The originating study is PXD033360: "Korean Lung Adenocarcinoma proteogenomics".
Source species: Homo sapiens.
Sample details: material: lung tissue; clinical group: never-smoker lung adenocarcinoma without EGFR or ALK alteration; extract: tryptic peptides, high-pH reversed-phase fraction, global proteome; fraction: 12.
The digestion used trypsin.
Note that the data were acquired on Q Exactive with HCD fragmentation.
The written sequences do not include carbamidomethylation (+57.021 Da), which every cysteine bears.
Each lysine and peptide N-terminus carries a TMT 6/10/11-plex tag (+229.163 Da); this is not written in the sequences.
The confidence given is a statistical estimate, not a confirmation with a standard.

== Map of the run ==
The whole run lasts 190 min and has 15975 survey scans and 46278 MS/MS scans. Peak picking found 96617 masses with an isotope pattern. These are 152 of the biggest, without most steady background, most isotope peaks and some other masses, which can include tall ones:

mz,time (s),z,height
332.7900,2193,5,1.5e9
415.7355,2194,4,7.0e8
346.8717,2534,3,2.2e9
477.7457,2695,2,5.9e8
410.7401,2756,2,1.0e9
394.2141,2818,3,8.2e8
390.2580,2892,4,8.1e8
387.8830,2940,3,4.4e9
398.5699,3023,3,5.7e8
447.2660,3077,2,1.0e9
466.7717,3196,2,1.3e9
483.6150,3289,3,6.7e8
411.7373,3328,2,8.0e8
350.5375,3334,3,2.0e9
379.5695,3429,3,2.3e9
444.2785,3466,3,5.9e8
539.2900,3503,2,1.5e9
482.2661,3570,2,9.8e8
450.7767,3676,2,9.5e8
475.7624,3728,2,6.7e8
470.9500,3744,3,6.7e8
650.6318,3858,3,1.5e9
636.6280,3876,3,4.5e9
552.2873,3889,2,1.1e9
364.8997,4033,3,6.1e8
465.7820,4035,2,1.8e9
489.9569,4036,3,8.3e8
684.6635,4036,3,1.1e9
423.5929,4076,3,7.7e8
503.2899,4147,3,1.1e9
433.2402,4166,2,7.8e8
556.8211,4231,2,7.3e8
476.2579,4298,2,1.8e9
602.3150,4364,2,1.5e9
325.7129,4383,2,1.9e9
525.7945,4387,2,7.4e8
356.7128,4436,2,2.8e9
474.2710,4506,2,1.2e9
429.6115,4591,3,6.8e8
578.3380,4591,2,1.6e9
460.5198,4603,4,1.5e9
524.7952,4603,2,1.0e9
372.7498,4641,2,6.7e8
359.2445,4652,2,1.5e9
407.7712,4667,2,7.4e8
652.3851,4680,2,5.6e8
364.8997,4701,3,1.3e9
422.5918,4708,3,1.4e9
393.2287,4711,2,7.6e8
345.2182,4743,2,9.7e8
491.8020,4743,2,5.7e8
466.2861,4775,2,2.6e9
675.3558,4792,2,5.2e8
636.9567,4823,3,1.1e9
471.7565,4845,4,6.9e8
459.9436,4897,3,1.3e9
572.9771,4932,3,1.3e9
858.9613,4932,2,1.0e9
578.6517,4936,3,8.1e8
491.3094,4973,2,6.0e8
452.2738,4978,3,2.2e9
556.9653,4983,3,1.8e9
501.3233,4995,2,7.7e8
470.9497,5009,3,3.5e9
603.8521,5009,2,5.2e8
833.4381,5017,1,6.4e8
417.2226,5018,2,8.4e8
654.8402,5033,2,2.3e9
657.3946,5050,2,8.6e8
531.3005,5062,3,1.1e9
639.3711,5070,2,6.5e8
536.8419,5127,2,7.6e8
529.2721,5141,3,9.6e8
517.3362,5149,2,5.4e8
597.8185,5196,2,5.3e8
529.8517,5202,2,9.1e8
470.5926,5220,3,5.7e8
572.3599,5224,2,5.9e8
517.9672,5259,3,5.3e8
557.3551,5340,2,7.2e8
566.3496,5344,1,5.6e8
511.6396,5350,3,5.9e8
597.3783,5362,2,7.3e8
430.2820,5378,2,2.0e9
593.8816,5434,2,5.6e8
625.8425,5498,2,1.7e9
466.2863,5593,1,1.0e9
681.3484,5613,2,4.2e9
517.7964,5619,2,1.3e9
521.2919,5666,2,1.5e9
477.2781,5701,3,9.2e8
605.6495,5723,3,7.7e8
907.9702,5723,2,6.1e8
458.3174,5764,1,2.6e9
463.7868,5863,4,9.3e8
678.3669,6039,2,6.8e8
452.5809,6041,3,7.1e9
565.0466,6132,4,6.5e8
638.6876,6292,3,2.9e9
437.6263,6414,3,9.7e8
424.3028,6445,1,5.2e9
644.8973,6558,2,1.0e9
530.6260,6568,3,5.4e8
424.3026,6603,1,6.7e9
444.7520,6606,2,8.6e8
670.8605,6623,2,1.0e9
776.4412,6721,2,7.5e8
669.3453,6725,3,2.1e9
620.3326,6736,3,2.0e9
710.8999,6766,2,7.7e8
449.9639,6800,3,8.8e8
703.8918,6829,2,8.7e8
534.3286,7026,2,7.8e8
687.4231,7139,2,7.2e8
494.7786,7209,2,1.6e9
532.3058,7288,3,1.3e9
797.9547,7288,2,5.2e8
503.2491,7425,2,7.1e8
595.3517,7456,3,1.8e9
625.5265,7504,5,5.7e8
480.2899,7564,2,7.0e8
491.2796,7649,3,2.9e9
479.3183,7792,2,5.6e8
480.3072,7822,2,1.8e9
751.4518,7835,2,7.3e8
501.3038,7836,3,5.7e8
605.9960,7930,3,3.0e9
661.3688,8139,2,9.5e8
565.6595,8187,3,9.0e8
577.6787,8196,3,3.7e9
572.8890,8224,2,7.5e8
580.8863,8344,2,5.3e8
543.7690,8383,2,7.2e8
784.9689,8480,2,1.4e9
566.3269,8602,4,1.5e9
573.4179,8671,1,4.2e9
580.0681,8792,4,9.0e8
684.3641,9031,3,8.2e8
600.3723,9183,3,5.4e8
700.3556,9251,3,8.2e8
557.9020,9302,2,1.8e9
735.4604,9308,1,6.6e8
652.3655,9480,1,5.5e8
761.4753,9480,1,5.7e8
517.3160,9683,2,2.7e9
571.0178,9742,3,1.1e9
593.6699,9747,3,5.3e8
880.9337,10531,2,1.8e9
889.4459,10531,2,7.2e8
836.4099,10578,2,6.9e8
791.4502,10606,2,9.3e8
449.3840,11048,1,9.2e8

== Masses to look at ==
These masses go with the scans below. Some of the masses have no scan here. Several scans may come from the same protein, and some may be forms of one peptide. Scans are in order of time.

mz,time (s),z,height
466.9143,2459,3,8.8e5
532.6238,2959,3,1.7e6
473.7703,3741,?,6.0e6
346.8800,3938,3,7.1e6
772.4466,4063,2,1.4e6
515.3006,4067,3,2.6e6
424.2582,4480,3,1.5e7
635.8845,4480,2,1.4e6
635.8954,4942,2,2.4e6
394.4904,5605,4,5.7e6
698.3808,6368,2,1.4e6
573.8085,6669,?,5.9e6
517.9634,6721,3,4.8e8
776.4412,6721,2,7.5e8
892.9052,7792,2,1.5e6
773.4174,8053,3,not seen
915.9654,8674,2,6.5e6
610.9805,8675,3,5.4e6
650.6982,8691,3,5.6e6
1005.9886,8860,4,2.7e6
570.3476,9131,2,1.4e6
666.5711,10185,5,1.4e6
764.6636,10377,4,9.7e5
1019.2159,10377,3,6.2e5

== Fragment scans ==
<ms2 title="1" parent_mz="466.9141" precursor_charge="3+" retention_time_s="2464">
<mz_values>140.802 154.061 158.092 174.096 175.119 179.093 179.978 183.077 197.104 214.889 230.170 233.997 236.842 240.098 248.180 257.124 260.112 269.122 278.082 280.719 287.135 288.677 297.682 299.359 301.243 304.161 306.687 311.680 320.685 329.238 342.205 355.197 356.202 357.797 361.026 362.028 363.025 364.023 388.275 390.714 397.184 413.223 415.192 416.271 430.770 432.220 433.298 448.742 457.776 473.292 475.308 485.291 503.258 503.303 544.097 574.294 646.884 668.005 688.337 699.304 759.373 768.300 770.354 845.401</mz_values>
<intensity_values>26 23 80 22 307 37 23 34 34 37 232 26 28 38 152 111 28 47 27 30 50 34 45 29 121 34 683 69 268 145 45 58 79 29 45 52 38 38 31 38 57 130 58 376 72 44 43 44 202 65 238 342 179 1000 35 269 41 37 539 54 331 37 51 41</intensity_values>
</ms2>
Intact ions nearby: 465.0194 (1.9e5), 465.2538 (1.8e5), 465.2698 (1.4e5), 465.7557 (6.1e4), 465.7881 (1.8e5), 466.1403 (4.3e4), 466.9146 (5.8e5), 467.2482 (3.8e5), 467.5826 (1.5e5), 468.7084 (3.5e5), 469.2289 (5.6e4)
Marked peaks: {"y1-NH3": 158.092, "y1": 175.119, "cleaved tag": 230.170, "int ANA": 257.124, "y2-NH3": 287.135, "a1": 301.243, "y2": 304.161, "b4-H2O++": 311.680, "b4++": 320.685, "b1": 329.238, "b5++": 356.202, "a2": 388.275, "b6++": 413.223, "y3-NH3": 415.192, "b2": 416.271, "y3": 432.220, "b7++": 448.742, "a3": 475.308, "b3-H2O": 485.291, "y4": 503.258, "b3": 503.303, "y5": 574.294, "y6": 688.337, "y7": 759.373}
Proposed peptide: VSSHANAAQER
Conf.: 0.99

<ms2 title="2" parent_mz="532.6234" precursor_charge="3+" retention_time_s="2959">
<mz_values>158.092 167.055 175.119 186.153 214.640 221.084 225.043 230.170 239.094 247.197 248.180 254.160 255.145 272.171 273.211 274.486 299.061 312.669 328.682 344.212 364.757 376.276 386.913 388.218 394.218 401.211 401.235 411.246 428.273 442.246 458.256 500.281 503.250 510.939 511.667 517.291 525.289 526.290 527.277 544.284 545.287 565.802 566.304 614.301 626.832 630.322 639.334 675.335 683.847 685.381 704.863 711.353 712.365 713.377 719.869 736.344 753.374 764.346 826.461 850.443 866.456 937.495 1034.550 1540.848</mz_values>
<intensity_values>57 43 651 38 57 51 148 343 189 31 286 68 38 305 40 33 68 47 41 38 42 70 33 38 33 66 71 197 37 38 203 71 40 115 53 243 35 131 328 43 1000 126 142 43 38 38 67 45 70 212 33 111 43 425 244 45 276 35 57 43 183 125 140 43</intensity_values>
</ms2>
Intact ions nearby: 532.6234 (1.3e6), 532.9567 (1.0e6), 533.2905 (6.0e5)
Marked peaks: {"y1-NH3": 158.092, "y1": 175.119, "y3++": 214.640, "cleaved tag": 230.170, "int PR": 254.160, "y5++": 328.682, "b1": 344.212, "b2": 401.235, "y3-NH3": 411.246, "y3": 428.273, "y7++": 442.246, "b3": 458.256, "a4": 517.291, "y4-NH3": 525.289, "y9++": 526.290, "b4-H2O": 527.277, "b4": 545.287, "y12++": 626.832, "y5-NH3": 639.334, "a6": 685.381, "b6": 713.377, "y6-NH3": 753.374, "b7": 826.461, "y7-NH3": 866.456, "y8-NH3": 937.495, "y9-NH3": 1034.550}
Proposed peptide: NGGSPALNNNPRR
Conf.: 0.99

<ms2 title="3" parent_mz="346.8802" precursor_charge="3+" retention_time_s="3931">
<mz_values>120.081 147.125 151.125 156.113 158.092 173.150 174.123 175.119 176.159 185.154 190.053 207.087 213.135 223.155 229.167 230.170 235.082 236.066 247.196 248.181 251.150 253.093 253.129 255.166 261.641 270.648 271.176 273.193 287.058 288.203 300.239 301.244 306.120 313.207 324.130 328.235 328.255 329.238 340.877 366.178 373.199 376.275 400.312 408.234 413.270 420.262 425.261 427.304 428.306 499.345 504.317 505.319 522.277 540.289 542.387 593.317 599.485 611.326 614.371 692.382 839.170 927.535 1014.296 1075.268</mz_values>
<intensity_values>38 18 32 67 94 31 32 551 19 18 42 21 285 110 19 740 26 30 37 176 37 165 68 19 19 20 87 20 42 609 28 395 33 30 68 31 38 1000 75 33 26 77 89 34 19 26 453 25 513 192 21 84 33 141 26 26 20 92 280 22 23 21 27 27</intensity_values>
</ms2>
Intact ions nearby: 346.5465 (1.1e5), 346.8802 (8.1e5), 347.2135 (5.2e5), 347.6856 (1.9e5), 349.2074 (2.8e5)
Marked peaks: {"y1-NH3": 158.092, "y1": 175.119, "y3++": 213.135, "int HI-CO": 223.155, "cleaved tag": 230.170, "int HI": 251.150, "int DH": 253.093, "y4-H2O++": 261.641, "y4++": 270.648, "y2-NH3": 271.176, "y2": 288.203, "a1": 301.244, "int ADH": 324.130, "b1": 329.238, "precursor-H2O+++": 340.877, "int DHI": 366.178, "a2": 400.312, "y3-NH3": 408.234, "y3": 425.261, "b2": 428.306, "b3": 499.345, "y4-H2O": 522.277, "y4": 540.289, "y5-H2O": 593.317, "y5": 611.326, "b4": 614.371, "y6-H2O": 692.382}
Proposed peptide: VVADHIR
Conf.: 0.99

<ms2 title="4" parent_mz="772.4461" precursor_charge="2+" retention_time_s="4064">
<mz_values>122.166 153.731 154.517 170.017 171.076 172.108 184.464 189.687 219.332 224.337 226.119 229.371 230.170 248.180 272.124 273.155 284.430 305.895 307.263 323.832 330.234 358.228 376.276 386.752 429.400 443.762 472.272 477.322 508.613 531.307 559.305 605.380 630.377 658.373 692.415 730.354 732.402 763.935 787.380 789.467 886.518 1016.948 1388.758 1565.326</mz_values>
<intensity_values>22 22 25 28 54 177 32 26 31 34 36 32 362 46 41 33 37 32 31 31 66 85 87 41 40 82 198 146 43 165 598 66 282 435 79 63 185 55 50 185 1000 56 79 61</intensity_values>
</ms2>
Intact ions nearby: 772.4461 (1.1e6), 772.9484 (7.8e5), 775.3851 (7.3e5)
Marked peaks: {"cleaved tag": 230.170, "a1": 330.234, "b1": 358.228, "y1": 376.276, "y6++": 443.762, "b2": 472.272, "y2": 477.322, "a3": 531.307, "b3": 559.305, "y3": 605.380, "a4": 630.377, "b4": 658.373, "y4": 692.415, "precursor-NH3++": 763.935, "y5": 789.467, "y6": 886.518}
Proposed peptide: QNSVPPSQTK
Conf.: 0.99

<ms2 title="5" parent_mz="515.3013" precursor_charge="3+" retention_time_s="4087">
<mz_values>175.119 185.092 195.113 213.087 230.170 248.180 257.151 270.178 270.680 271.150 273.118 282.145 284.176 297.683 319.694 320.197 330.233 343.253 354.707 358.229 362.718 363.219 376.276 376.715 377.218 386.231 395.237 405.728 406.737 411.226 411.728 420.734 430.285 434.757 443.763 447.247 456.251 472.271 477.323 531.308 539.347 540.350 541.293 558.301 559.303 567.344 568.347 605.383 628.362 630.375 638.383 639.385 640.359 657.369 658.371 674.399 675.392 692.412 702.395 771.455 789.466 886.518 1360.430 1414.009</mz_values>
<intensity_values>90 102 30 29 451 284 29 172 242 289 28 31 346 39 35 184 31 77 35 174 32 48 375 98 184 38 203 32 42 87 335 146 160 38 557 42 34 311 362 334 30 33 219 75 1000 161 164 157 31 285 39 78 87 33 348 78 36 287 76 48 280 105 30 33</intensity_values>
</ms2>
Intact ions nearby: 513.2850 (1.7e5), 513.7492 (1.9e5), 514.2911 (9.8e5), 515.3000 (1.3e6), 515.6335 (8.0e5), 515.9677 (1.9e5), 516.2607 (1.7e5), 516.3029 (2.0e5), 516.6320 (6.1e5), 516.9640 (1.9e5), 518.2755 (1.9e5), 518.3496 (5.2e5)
The same neutral mass as scan 4, in a different charge state and at about the same time. Shared peaks include scan 4's b4, y1, y2, y3, y4, y5, y6 and y6++.
Marked peaks: {"int PS": 185.092, "int PP": 195.113, "cleaved tag": 230.170, "int PPS": 282.145, "a1": 330.233, "b1": 358.229, "y1": 376.276, "y5-H2O++": 386.231, "y5++": 395.237, "y6-H2O++": 434.757, "y6++": 443.763, "b2": 472.271, "y2": 477.323, "a3": 531.308, "b3-H2O": 541.293, "b3": 559.303, "y3": 605.383, "a4": 630.375, "b4-H2O": 640.359, "b4": 658.371, "y4-H2O": 674.399, "y4-NH3": 675.392, "y4": 692.412, "y5-H2O": 771.455, "y5": 789.466, "y6": 886.518}
Proposed peptide: QNSVPPSQTK
Conf.: 0.99

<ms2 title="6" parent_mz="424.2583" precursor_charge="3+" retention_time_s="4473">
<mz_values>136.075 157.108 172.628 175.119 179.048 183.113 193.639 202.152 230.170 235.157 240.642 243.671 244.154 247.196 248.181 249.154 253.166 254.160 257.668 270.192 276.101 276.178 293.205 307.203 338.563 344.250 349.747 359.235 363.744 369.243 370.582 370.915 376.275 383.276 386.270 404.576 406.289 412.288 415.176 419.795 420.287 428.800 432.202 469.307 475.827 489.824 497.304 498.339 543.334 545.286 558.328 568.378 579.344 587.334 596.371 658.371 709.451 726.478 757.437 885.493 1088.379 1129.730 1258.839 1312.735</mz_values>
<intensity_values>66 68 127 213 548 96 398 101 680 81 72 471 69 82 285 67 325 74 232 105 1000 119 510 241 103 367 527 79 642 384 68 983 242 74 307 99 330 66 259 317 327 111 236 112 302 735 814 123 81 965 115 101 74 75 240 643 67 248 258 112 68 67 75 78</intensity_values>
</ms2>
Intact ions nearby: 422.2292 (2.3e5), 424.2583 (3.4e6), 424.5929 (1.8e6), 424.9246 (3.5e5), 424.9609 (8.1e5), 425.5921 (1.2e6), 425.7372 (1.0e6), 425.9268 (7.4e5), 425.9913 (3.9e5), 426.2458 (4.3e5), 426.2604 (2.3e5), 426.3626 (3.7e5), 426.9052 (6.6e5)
Marked peaks: {"y1": 179.048, "b1++": 193.639, "cleaved tag": 230.170, "b2-NH3++": 249.154, "int RP": 254.160, "b2++": 257.668, "int IR": 270.192, "y2": 276.101, "b3++": 307.203, "b4++": 363.744, "int LIR": 383.276, "b1": 386.270, "y3-NH3": 415.176, "b5++": 420.287, "y3": 432.202, "b6-NH3++": 489.824, "b2-NH3": 497.304, "b6++": 498.339, "y4": 545.286, "b3-NH3": 596.371, "y5": 658.371, "b4-NH3": 709.451, "b4": 726.478, "y6": 757.437, "y7": 885.493}
Proposed peptide: RQVLIRPC
Conf.: 0.99

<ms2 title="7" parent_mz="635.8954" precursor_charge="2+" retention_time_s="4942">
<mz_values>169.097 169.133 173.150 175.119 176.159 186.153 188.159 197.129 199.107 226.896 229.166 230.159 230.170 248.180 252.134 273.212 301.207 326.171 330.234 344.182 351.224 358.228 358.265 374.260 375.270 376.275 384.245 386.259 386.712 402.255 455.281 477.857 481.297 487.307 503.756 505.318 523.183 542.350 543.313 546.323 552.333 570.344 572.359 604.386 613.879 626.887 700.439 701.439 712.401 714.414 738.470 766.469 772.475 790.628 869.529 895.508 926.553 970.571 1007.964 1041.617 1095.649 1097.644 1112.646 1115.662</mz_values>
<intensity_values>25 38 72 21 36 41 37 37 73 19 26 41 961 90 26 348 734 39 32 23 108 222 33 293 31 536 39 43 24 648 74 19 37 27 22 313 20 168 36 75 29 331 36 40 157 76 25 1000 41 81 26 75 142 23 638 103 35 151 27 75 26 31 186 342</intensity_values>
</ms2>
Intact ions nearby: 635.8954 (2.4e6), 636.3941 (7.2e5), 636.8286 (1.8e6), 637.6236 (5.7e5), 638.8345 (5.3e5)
Marked peaks: {"int PA": 169.097, "int PV-CO": 169.133, "int PV": 197.129, "int TP": 199.107, "cleaved tag": 230.170, "a1": 273.212, "b1": 301.207, "int PVE": 326.171, "y4++": 351.224, "y1-H2O": 358.265, "a2": 374.260, "y1": 376.275, "b2-H2O": 384.245, "b2": 402.255, "b3-H2O": 481.297, "y2-H2O": 487.307, "y2": 505.318, "a4": 542.350, "b4-H2O": 552.333, "b4": 570.344, "y3": 604.386, "precursor-H2O++": 626.887, "y4": 701.439, "a6": 738.470, "b6": 766.469, "y5": 772.475, "y6": 869.529, "b7": 895.508, "y7": 970.571}
Proposed peptide: ATPAPVEK
Conf.: 0.90

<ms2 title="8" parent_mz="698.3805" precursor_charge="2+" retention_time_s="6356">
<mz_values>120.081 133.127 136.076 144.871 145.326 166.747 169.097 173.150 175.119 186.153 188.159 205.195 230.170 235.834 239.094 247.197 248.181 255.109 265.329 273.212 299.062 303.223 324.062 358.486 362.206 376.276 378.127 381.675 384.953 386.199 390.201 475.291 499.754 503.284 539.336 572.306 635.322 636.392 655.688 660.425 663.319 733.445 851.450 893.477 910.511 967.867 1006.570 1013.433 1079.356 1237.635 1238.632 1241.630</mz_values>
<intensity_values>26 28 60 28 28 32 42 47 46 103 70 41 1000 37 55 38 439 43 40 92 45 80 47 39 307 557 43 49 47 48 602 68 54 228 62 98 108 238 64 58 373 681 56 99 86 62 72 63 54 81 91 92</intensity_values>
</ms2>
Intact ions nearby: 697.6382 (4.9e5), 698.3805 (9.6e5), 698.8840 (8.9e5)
Marked peaks: {"Imm-Y": 136.076, "cleaved tag": 230.170, "a1": 362.206, "y1": 376.276, "b1": 390.201, "a2": 475.291, "b2": 503.284, "y2": 539.336, "a3": 635.322, "y3": 636.392, "b3": 663.319, "y4": 733.445, "y5": 893.477, "y6": 1006.570}
Proposed peptide: CICPPYK
Conf.: 0.99

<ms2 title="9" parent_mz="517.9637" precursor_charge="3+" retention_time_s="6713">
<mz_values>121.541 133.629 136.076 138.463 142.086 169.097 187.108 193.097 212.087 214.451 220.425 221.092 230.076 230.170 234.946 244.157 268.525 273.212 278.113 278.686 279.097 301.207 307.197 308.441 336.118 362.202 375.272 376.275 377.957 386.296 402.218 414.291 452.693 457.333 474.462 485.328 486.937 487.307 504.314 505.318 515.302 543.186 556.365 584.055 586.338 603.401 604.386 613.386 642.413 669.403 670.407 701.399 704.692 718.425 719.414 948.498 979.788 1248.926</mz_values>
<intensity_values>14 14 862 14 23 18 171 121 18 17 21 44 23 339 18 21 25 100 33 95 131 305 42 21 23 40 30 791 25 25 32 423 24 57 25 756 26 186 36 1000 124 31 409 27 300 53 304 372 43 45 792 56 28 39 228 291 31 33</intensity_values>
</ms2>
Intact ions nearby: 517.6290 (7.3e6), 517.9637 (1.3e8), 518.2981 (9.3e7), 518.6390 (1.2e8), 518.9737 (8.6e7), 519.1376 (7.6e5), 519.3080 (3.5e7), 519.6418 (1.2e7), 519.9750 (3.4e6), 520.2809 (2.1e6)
Marked peaks: {"Imm-Y": 136.076, "int GY-CO": 193.097, "int GY": 221.092, "cleaved tag": 230.170, "y2-H2O++": 244.157, "a1": 273.212, "int GGY": 278.113, "int YD": 279.097, "b1": 301.207, "int GYD": 336.118, "y1": 376.275, "a2": 386.296, "b2": 414.291, "a3": 457.333, "b3": 485.328, "y2-H2O": 487.307, "y2": 505.318, "b4": 556.365, "y3": 604.386, "b5": 613.386, "a6": 642.413, "b6": 670.407, "y4-H2O": 701.399, "y4": 719.414, "b8": 948.498}
Proposed peptide: ALAAGGYDVEK
Conf.: 0.99

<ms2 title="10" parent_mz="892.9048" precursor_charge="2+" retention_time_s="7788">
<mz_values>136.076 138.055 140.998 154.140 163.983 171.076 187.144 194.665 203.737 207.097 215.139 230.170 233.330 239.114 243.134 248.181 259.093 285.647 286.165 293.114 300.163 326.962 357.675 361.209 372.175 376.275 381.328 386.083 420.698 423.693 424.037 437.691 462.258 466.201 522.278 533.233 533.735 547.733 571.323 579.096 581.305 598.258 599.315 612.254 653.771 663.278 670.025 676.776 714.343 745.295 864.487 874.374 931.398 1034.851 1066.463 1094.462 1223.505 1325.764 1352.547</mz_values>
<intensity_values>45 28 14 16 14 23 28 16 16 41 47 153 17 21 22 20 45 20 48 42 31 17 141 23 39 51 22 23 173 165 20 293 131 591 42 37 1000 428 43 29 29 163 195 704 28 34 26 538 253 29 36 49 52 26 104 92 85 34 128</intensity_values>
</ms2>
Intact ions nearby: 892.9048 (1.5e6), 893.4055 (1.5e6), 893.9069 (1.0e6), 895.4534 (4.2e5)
Marked peaks: {"Imm-Y": 136.076, "int LT-CO": 187.144, "y2": 207.097, "int LT": 215.139, "cleaved tag": 230.170, "int TH": 239.114, "int EL": 243.134, "int EE": 259.093, "int YE": 293.114, "b1": 361.209, "int EEL": 372.175, "b2": 462.258, "b6++": 466.201, "b7++": 547.733, "a3": 571.323, "b3-H2O": 581.305, "b3": 599.315, "b8++": 612.254, "b9++": 676.776, "b4": 714.343, "b5": 874.374, "b6": 931.398, "a7": 1066.463, "b7": 1094.462, "b8": 1223.505, "b9": 1352.547}
Proposed peptide: MTHDCGYEELLTS
Conf.: 0.99

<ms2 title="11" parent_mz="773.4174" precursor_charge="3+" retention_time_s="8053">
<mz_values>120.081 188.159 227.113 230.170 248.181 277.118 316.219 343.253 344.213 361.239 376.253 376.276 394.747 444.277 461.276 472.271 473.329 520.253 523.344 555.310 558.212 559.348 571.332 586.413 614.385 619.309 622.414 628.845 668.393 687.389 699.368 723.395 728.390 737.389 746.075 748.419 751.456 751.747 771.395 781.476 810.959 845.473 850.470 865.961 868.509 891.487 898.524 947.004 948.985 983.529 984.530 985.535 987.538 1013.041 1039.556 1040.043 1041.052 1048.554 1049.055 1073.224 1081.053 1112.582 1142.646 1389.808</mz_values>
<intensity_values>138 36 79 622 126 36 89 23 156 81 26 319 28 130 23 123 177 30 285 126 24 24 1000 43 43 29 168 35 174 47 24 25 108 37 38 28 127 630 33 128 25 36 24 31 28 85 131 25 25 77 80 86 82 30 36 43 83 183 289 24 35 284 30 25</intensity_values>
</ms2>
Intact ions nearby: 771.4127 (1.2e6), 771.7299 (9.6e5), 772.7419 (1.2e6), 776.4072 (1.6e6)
Marked peaks: {"Imm-F": 120.081, "cleaved tag": 230.170, "a1": 316.219, "b1": 344.213, "y1": 376.276, "a2": 444.277, "b2": 472.271, "int SRFE": 520.253, "y2": 523.344, "b3-CH4SO": 555.310, "y7++": 571.332, "b3": 619.309, "y3": 622.414, "y8++": 628.845, "b4-CH4SO": 668.393, "y4": 751.456, "precursor-CH4SO+++": 751.747, "b5-CH4SO": 781.476, "b5": 845.473, "b6-CH4SO": 868.509, "y5": 898.524, "b8-CH4SO": 1112.582}
Proposed peptide: NQM[Oxidation]LISEDSRFEVFK selected as M+1
Conf.: 0.99

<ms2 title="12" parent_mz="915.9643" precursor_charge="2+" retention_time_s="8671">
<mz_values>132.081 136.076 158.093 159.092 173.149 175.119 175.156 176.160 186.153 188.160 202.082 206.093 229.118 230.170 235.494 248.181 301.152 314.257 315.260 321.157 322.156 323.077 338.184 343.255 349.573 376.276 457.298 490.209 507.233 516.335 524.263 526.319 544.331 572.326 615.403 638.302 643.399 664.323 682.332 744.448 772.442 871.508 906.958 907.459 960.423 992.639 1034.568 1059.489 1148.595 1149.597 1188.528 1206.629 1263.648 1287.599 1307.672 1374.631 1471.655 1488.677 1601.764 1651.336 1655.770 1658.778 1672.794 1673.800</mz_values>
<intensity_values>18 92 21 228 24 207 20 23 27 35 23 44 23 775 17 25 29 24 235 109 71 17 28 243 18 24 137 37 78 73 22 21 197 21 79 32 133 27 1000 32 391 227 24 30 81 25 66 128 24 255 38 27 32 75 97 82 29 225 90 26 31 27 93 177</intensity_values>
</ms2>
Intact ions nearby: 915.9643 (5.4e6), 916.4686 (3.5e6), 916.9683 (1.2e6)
Marked peaks: {"Imm-Y": 136.076, "y1-NH3": 158.093, "Imm-W": 159.092, "y1": 175.119, "int NS": 202.082, "int VE": 229.118, "cleaved tag": 230.170, "int NSV": 301.152, "a1": 315.260, "y2-NH3": 321.157, "y2": 338.184, "b1": 343.255, "b2": 457.298, "y3-NH3": 507.233, "a3": 516.335, "y3": 524.263, "b3-H2O": 526.319, "b3": 544.331, "a4": 615.403, "b4": 643.399, "y5-H2O": 664.323, "y5": 682.332, "a5": 744.448, "b5": 772.442, "b6": 871.508, "precursor-H2O++": 906.958, "precursor-NH3++": 907.459, "y7": 960.423, "b7": 1034.568, "y8": 1059.489, "b8": 1149.597, "y9": 1188.528, "b9": 1206.629, "y10": 1287.599, "b10": 1307.672, "y11": 1374.631, "y12-NH3": 1471.655, "y12": 1488.677}
Proposed peptide: INSVEVYDGTWYR
Conf.: 0.99

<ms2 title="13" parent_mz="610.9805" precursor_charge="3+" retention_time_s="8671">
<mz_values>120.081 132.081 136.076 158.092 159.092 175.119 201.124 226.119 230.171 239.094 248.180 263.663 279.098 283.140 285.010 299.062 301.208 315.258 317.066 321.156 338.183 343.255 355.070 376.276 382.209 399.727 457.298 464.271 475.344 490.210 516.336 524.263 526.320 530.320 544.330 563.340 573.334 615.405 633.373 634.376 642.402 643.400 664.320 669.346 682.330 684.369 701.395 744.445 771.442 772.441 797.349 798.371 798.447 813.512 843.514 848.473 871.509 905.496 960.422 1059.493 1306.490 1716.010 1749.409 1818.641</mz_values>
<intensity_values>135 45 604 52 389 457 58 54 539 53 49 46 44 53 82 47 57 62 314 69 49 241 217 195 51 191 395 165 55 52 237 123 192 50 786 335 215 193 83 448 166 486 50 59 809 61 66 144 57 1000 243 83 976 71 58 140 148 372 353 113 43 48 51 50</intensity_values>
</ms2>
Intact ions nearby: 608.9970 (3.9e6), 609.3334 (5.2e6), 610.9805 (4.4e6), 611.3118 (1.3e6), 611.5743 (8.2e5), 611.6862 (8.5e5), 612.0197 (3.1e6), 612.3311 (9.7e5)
The same neutral mass as scan 12, at another charge and at about the same time. The peaks in common include scan 12's b5, b6, y1, y2, y3, y5, y7 and y8.
Marked peaks: {"Imm-Y": 136.076, "y1-NH3": 158.092, "Imm-W": 159.092, "y1": 175.119, "cleaved tag": 230.171, "int YD": 279.098, "a1": 315.258, "y2-NH3": 321.156, "y2": 338.183, "b1": 343.255, "b2": 457.298, "a3": 516.336, "y3": 524.263, "b3-H2O": 526.320, "b3": 544.330, "a4": 615.405, "b4": 643.400, "y5-H2O": 664.320, "y5": 682.330, "a5": 744.445, "b5": 772.441, "a6": 843.514, "b6": 871.509, "y7": 960.422, "y8": 1059.493}
Proposed peptide: INSVEVYDGTWYR
Conf.: 0.99

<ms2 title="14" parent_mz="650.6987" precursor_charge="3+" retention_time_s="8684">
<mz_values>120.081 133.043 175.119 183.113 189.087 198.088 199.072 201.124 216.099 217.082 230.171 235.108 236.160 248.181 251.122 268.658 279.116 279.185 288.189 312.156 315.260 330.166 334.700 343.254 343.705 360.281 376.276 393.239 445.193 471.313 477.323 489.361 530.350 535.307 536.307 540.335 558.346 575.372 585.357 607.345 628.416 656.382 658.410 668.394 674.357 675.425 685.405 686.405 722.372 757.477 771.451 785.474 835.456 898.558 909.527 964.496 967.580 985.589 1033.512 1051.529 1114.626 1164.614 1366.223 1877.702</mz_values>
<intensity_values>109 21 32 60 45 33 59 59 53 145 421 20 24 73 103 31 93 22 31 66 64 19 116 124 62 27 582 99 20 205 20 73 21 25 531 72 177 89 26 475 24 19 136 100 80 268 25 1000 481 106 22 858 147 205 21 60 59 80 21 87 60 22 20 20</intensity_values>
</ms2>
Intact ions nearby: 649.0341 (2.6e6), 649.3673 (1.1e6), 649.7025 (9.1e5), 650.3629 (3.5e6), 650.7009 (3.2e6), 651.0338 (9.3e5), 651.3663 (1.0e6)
Marked peaks: {"Imm-C(cam)": 133.043, "int IS-H2O": 183.113, "int SE-CO": 189.087, "int QS-H2O": 198.088, "int SE-H2O": 199.072, "int IS": 201.124, "int QS": 216.099, "int SE": 217.082, "cleaved tag": 230.171, "y2++": 268.658, "int ISE-H2O": 312.156, "a1": 315.260, "int ISE": 330.166, "b1": 343.254, "y1": 376.276, "int SELD": 445.193, "b2": 471.313, "a3": 530.350, "y2": 536.307, "b3-H2O": 540.335, "b3": 558.346, "y3": 607.345, "a4": 658.410, "b4-H2O": 668.394, "b4": 686.405, "y4": 722.372, "a5": 757.477, "b5": 785.474, "y5": 835.456, "b6": 898.558, "y6": 964.496, "b7-H2O": 967.580, "b7": 985.589, "y7-H2O": 1033.512, "y7": 1051.529, "b8": 1114.626, "y8": 1164.614}
Proposed peptide: LQSQVISELDACK selected as M+1
Conf.: 0.99

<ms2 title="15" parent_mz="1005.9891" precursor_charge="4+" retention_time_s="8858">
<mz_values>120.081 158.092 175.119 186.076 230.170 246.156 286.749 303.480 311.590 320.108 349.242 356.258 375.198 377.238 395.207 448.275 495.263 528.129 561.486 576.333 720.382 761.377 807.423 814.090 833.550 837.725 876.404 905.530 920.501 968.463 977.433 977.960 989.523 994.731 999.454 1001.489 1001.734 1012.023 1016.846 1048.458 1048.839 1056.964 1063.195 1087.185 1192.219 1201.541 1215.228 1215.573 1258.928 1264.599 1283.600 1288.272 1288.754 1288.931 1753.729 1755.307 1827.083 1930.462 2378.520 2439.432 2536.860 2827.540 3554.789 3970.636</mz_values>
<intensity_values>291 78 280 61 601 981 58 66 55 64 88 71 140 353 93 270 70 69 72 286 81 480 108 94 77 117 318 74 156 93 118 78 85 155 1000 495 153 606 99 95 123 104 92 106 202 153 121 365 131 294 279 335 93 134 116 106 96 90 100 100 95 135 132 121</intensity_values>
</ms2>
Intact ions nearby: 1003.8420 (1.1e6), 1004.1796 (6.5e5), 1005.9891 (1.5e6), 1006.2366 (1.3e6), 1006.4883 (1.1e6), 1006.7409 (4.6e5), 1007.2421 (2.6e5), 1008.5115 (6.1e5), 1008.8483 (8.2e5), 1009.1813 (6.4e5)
Marked peaks: {"Imm-F": 120.081, "y1-NH3": 158.092, "y1": 175.119, "cleaved tag": 230.170, "y2": 246.156, "a1": 349.242, "y3": 375.198, "b1": 377.238, "b2": 448.275, "b3": 576.333, "b5": 720.382, "y7": 761.377, "b6": 807.423, "y8": 876.404, "b7": 920.501, "b8-H2O": 989.523, "y18++": 999.454, "precursor-NH3++++": 1001.489, "precursor-NH3++++ 13C": 1001.734, "b17++": 1012.023, "y19-NH3++": 1048.458, "b27+++": 1048.839, "y19++": 1056.964, "b28+++": 1087.185, "y11-NH3": 1201.541, "y34+++": 1215.228, "y34+++ 13C": 1215.573, "b33+++": 1258.928}
Proposed peptide: FAQGSSLSFAAVDRLQDSGTFQCVARDDVTGEEAR selected as M+1
Conf.: 0.90

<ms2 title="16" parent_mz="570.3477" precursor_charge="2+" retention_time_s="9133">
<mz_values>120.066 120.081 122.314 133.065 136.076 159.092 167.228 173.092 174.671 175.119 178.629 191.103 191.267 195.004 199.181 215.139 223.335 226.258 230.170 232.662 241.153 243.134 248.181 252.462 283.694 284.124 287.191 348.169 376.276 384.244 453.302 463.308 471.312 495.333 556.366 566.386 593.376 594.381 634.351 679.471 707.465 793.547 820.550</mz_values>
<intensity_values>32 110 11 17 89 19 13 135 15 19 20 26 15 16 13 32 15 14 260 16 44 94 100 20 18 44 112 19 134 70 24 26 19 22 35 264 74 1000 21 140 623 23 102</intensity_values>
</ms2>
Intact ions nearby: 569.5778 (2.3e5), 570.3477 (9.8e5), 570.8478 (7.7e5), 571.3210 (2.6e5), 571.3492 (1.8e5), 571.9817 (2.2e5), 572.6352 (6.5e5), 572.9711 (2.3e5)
Marked peaks: {"y1": 120.066, "y2-H2O": 173.092, "y2": 191.103, "int LE-CO": 215.139, "cleaved tag": 230.170, "int LE": 243.134, "b1": 287.191, "b2": 384.244, "a3": 453.302, "a4": 566.386, "b4": 594.381, "a5": 679.471, "b5": 707.465, "b6": 820.550}
Proposed peptide: GPPIILEAT
Conf.: 0.99

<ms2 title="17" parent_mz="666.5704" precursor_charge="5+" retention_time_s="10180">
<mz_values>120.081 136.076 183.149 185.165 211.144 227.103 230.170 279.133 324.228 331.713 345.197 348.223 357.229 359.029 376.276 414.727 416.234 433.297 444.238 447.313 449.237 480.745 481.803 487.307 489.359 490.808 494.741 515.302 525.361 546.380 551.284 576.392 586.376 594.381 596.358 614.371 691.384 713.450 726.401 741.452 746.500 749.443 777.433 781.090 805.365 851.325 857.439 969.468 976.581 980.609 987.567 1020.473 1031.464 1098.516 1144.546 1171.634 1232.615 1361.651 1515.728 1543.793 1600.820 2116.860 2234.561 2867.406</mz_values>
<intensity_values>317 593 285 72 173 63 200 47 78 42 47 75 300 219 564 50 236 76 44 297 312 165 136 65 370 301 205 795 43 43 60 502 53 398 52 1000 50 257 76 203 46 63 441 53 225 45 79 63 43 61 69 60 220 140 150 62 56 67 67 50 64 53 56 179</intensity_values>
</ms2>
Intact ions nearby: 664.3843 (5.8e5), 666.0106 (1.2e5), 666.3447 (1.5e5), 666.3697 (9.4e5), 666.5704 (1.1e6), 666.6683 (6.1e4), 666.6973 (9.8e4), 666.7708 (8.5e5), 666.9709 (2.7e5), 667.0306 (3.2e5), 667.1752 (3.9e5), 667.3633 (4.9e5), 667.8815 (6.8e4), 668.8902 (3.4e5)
Marked peaks: {"Imm-F": 120.081, "Imm-Y": 136.076, "int PI-CO": 183.149, "int PI": 211.144, "int EP": 227.103, "cleaved tag": 230.170, "int PIL": 324.228, "b1": 345.197, "y4-H2O++": 348.223, "y4++": 357.229, "y1": 376.276, "b2": 416.234, "y7-H2O++": 481.803, "a3": 487.307, "y2": 489.359, "y7++": 490.808, "b3": 515.302, "y3": 576.392, "a4": 586.376, "b4-H2O": 596.358, "b4": 614.371, "y4": 713.450, "a5": 749.443, "b5": 777.433, "y18+++": 781.090, "y7": 980.609, "b7": 987.567}
Proposed peptide: DAVVYPILVEFTREVEEEPGIHSLK selected as M+1
Conf.: 0.90

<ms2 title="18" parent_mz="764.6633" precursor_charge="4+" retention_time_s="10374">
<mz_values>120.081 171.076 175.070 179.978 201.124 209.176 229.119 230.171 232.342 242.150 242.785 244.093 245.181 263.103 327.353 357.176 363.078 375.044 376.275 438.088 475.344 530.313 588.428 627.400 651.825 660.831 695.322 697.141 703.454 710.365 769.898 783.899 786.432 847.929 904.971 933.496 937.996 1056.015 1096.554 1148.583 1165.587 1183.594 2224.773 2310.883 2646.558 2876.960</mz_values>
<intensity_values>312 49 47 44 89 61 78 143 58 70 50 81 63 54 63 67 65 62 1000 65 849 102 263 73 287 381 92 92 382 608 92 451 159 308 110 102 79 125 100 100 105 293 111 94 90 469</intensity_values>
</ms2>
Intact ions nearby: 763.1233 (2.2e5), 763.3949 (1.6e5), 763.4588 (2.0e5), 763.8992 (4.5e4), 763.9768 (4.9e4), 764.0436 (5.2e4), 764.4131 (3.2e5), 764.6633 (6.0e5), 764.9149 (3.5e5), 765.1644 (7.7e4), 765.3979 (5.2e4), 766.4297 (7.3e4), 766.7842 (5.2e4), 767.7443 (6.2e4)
Marked peaks: {"Imm-F": 120.081, "int IS": 201.124, "int DL": 229.119, "cleaved tag": 230.171, "int QI": 242.150, "int QD": 244.093, "int DLQ": 357.176, "y1": 376.275, "y2": 475.344, "b3": 530.313, "y3": 588.428, "b9-H2O++": 651.825, "b9++": 660.831, "y4": 703.454, "b10++": 710.365, "b11++": 783.899, "b5": 786.432, "b12++": 847.929, "b6": 933.496, "b16++": 1056.015, "b7": 1096.554, "b8-H2O": 1165.587, "b8": 1183.594}
Proposed peptide: NSVQQFYSHVFQISTDLQDLVK selected as M+1
Conf.: 0.98

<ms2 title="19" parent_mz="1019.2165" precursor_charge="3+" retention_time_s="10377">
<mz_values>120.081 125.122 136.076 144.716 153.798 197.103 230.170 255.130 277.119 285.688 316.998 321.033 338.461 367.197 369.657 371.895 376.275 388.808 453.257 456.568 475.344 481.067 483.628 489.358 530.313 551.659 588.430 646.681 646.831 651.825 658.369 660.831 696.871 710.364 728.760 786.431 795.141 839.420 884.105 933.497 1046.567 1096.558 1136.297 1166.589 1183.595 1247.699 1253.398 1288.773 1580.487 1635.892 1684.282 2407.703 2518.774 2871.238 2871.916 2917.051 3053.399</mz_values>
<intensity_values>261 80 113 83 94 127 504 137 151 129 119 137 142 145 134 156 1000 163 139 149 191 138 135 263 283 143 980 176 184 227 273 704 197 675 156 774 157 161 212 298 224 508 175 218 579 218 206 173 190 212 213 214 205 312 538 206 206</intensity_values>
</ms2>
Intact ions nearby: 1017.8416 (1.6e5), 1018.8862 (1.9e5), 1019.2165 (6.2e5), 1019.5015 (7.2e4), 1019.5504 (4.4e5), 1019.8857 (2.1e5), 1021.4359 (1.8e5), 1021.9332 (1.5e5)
Marked peaks: {"Imm-F": 120.081, "Imm-Y": 136.076, "cleaved tag": 230.170, "y1": 376.275, "y2": 475.344, "b3": 530.313, "y3": 588.430, "b9-H2O++": 651.825, "b4": 658.369, "b9++": 660.831, "b10++": 710.364, "b5": 786.431, "b12-NH3++": 839.420, "b6": 933.497, "b7": 1096.558, "b8": 1183.595, "y9": 1247.699}
Proposed peptide: NSVQQFYSHVFQISTDLQDLVK selected as M+1
Conf.: 0.99

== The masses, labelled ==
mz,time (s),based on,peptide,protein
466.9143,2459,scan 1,VSSHANAAQER,CAVIN3
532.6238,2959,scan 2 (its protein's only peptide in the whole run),NGGSPALNNNPRR,PLPP3 (rests on one peptide)
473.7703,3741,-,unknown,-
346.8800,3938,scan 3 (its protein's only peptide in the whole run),VVADHIR,AARS2 (rests on one peptide)
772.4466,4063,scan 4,QNSVPPSQTK,MTDH
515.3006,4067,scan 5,QNSVPPSQTK,MTDH
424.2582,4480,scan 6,RQVLIRPC,RPS15A
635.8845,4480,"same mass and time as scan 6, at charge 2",RQVLIRPC,RPS15A
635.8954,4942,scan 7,ATPAPVEK,H1-5
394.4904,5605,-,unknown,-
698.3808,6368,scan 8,CICPPYK,TMEM9B
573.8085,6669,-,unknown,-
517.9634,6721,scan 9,ALAAGGYDVEK,H1-5
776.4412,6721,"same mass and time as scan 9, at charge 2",ALAAGGYDVEK,H1-5
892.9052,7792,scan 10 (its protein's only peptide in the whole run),MTHDCGYEELLTS,MS4A6A (rests on one peptide)
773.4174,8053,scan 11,NQM[Oxidation]LISEDSRFEVFK selected as M+1,PTK7
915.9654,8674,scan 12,INSVEVYDGTWYR,PTK7
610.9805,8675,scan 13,INSVEVYDGTWYR,PTK7
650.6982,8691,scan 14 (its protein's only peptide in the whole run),LQSQVISELDACK selected as M+1,EMILIN2 (rests on one peptide)
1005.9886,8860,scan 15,FAQGSSLSFAAVDRLQDSGTFQCVARDDVTGEEAR selected as M+1,PTK7
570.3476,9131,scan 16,GPPIILEAT,PTK7
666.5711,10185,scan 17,DAVVYPILVEFTREVEEEPGIHSLK selected as M+1,HYOU1
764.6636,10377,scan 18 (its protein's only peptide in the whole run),NSVQQFYSHVFQISTDLQDLVK selected as M+1,EMILIN2 (rests on one peptide)
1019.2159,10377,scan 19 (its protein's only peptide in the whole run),NSVQQFYSHVFQISTDLQDLVK selected as M+1,EMILIN2 (rests on one peptide)

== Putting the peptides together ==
- Scans 7 and 9: 2 peptides of Histone H1.5 (H1-5, P16401). These scans cover residues 10-17 and 68-78 of its 226 residues.
- Scans 11, 12, 13, 15 and 16: 4 peptides of Inactive tyrosine-protein kinase 7 (PTK7, Q13308). These scans cover residues 79-113, 308-316, 448-462 and 468-480 of its 1070 residues.
- Scans 14, 18 and 19: 2 peptides of EMILIN-2 (EMILIN2, Q9BXX0). These scans cover residues 677-689 and 760-781 of its 1053 residues.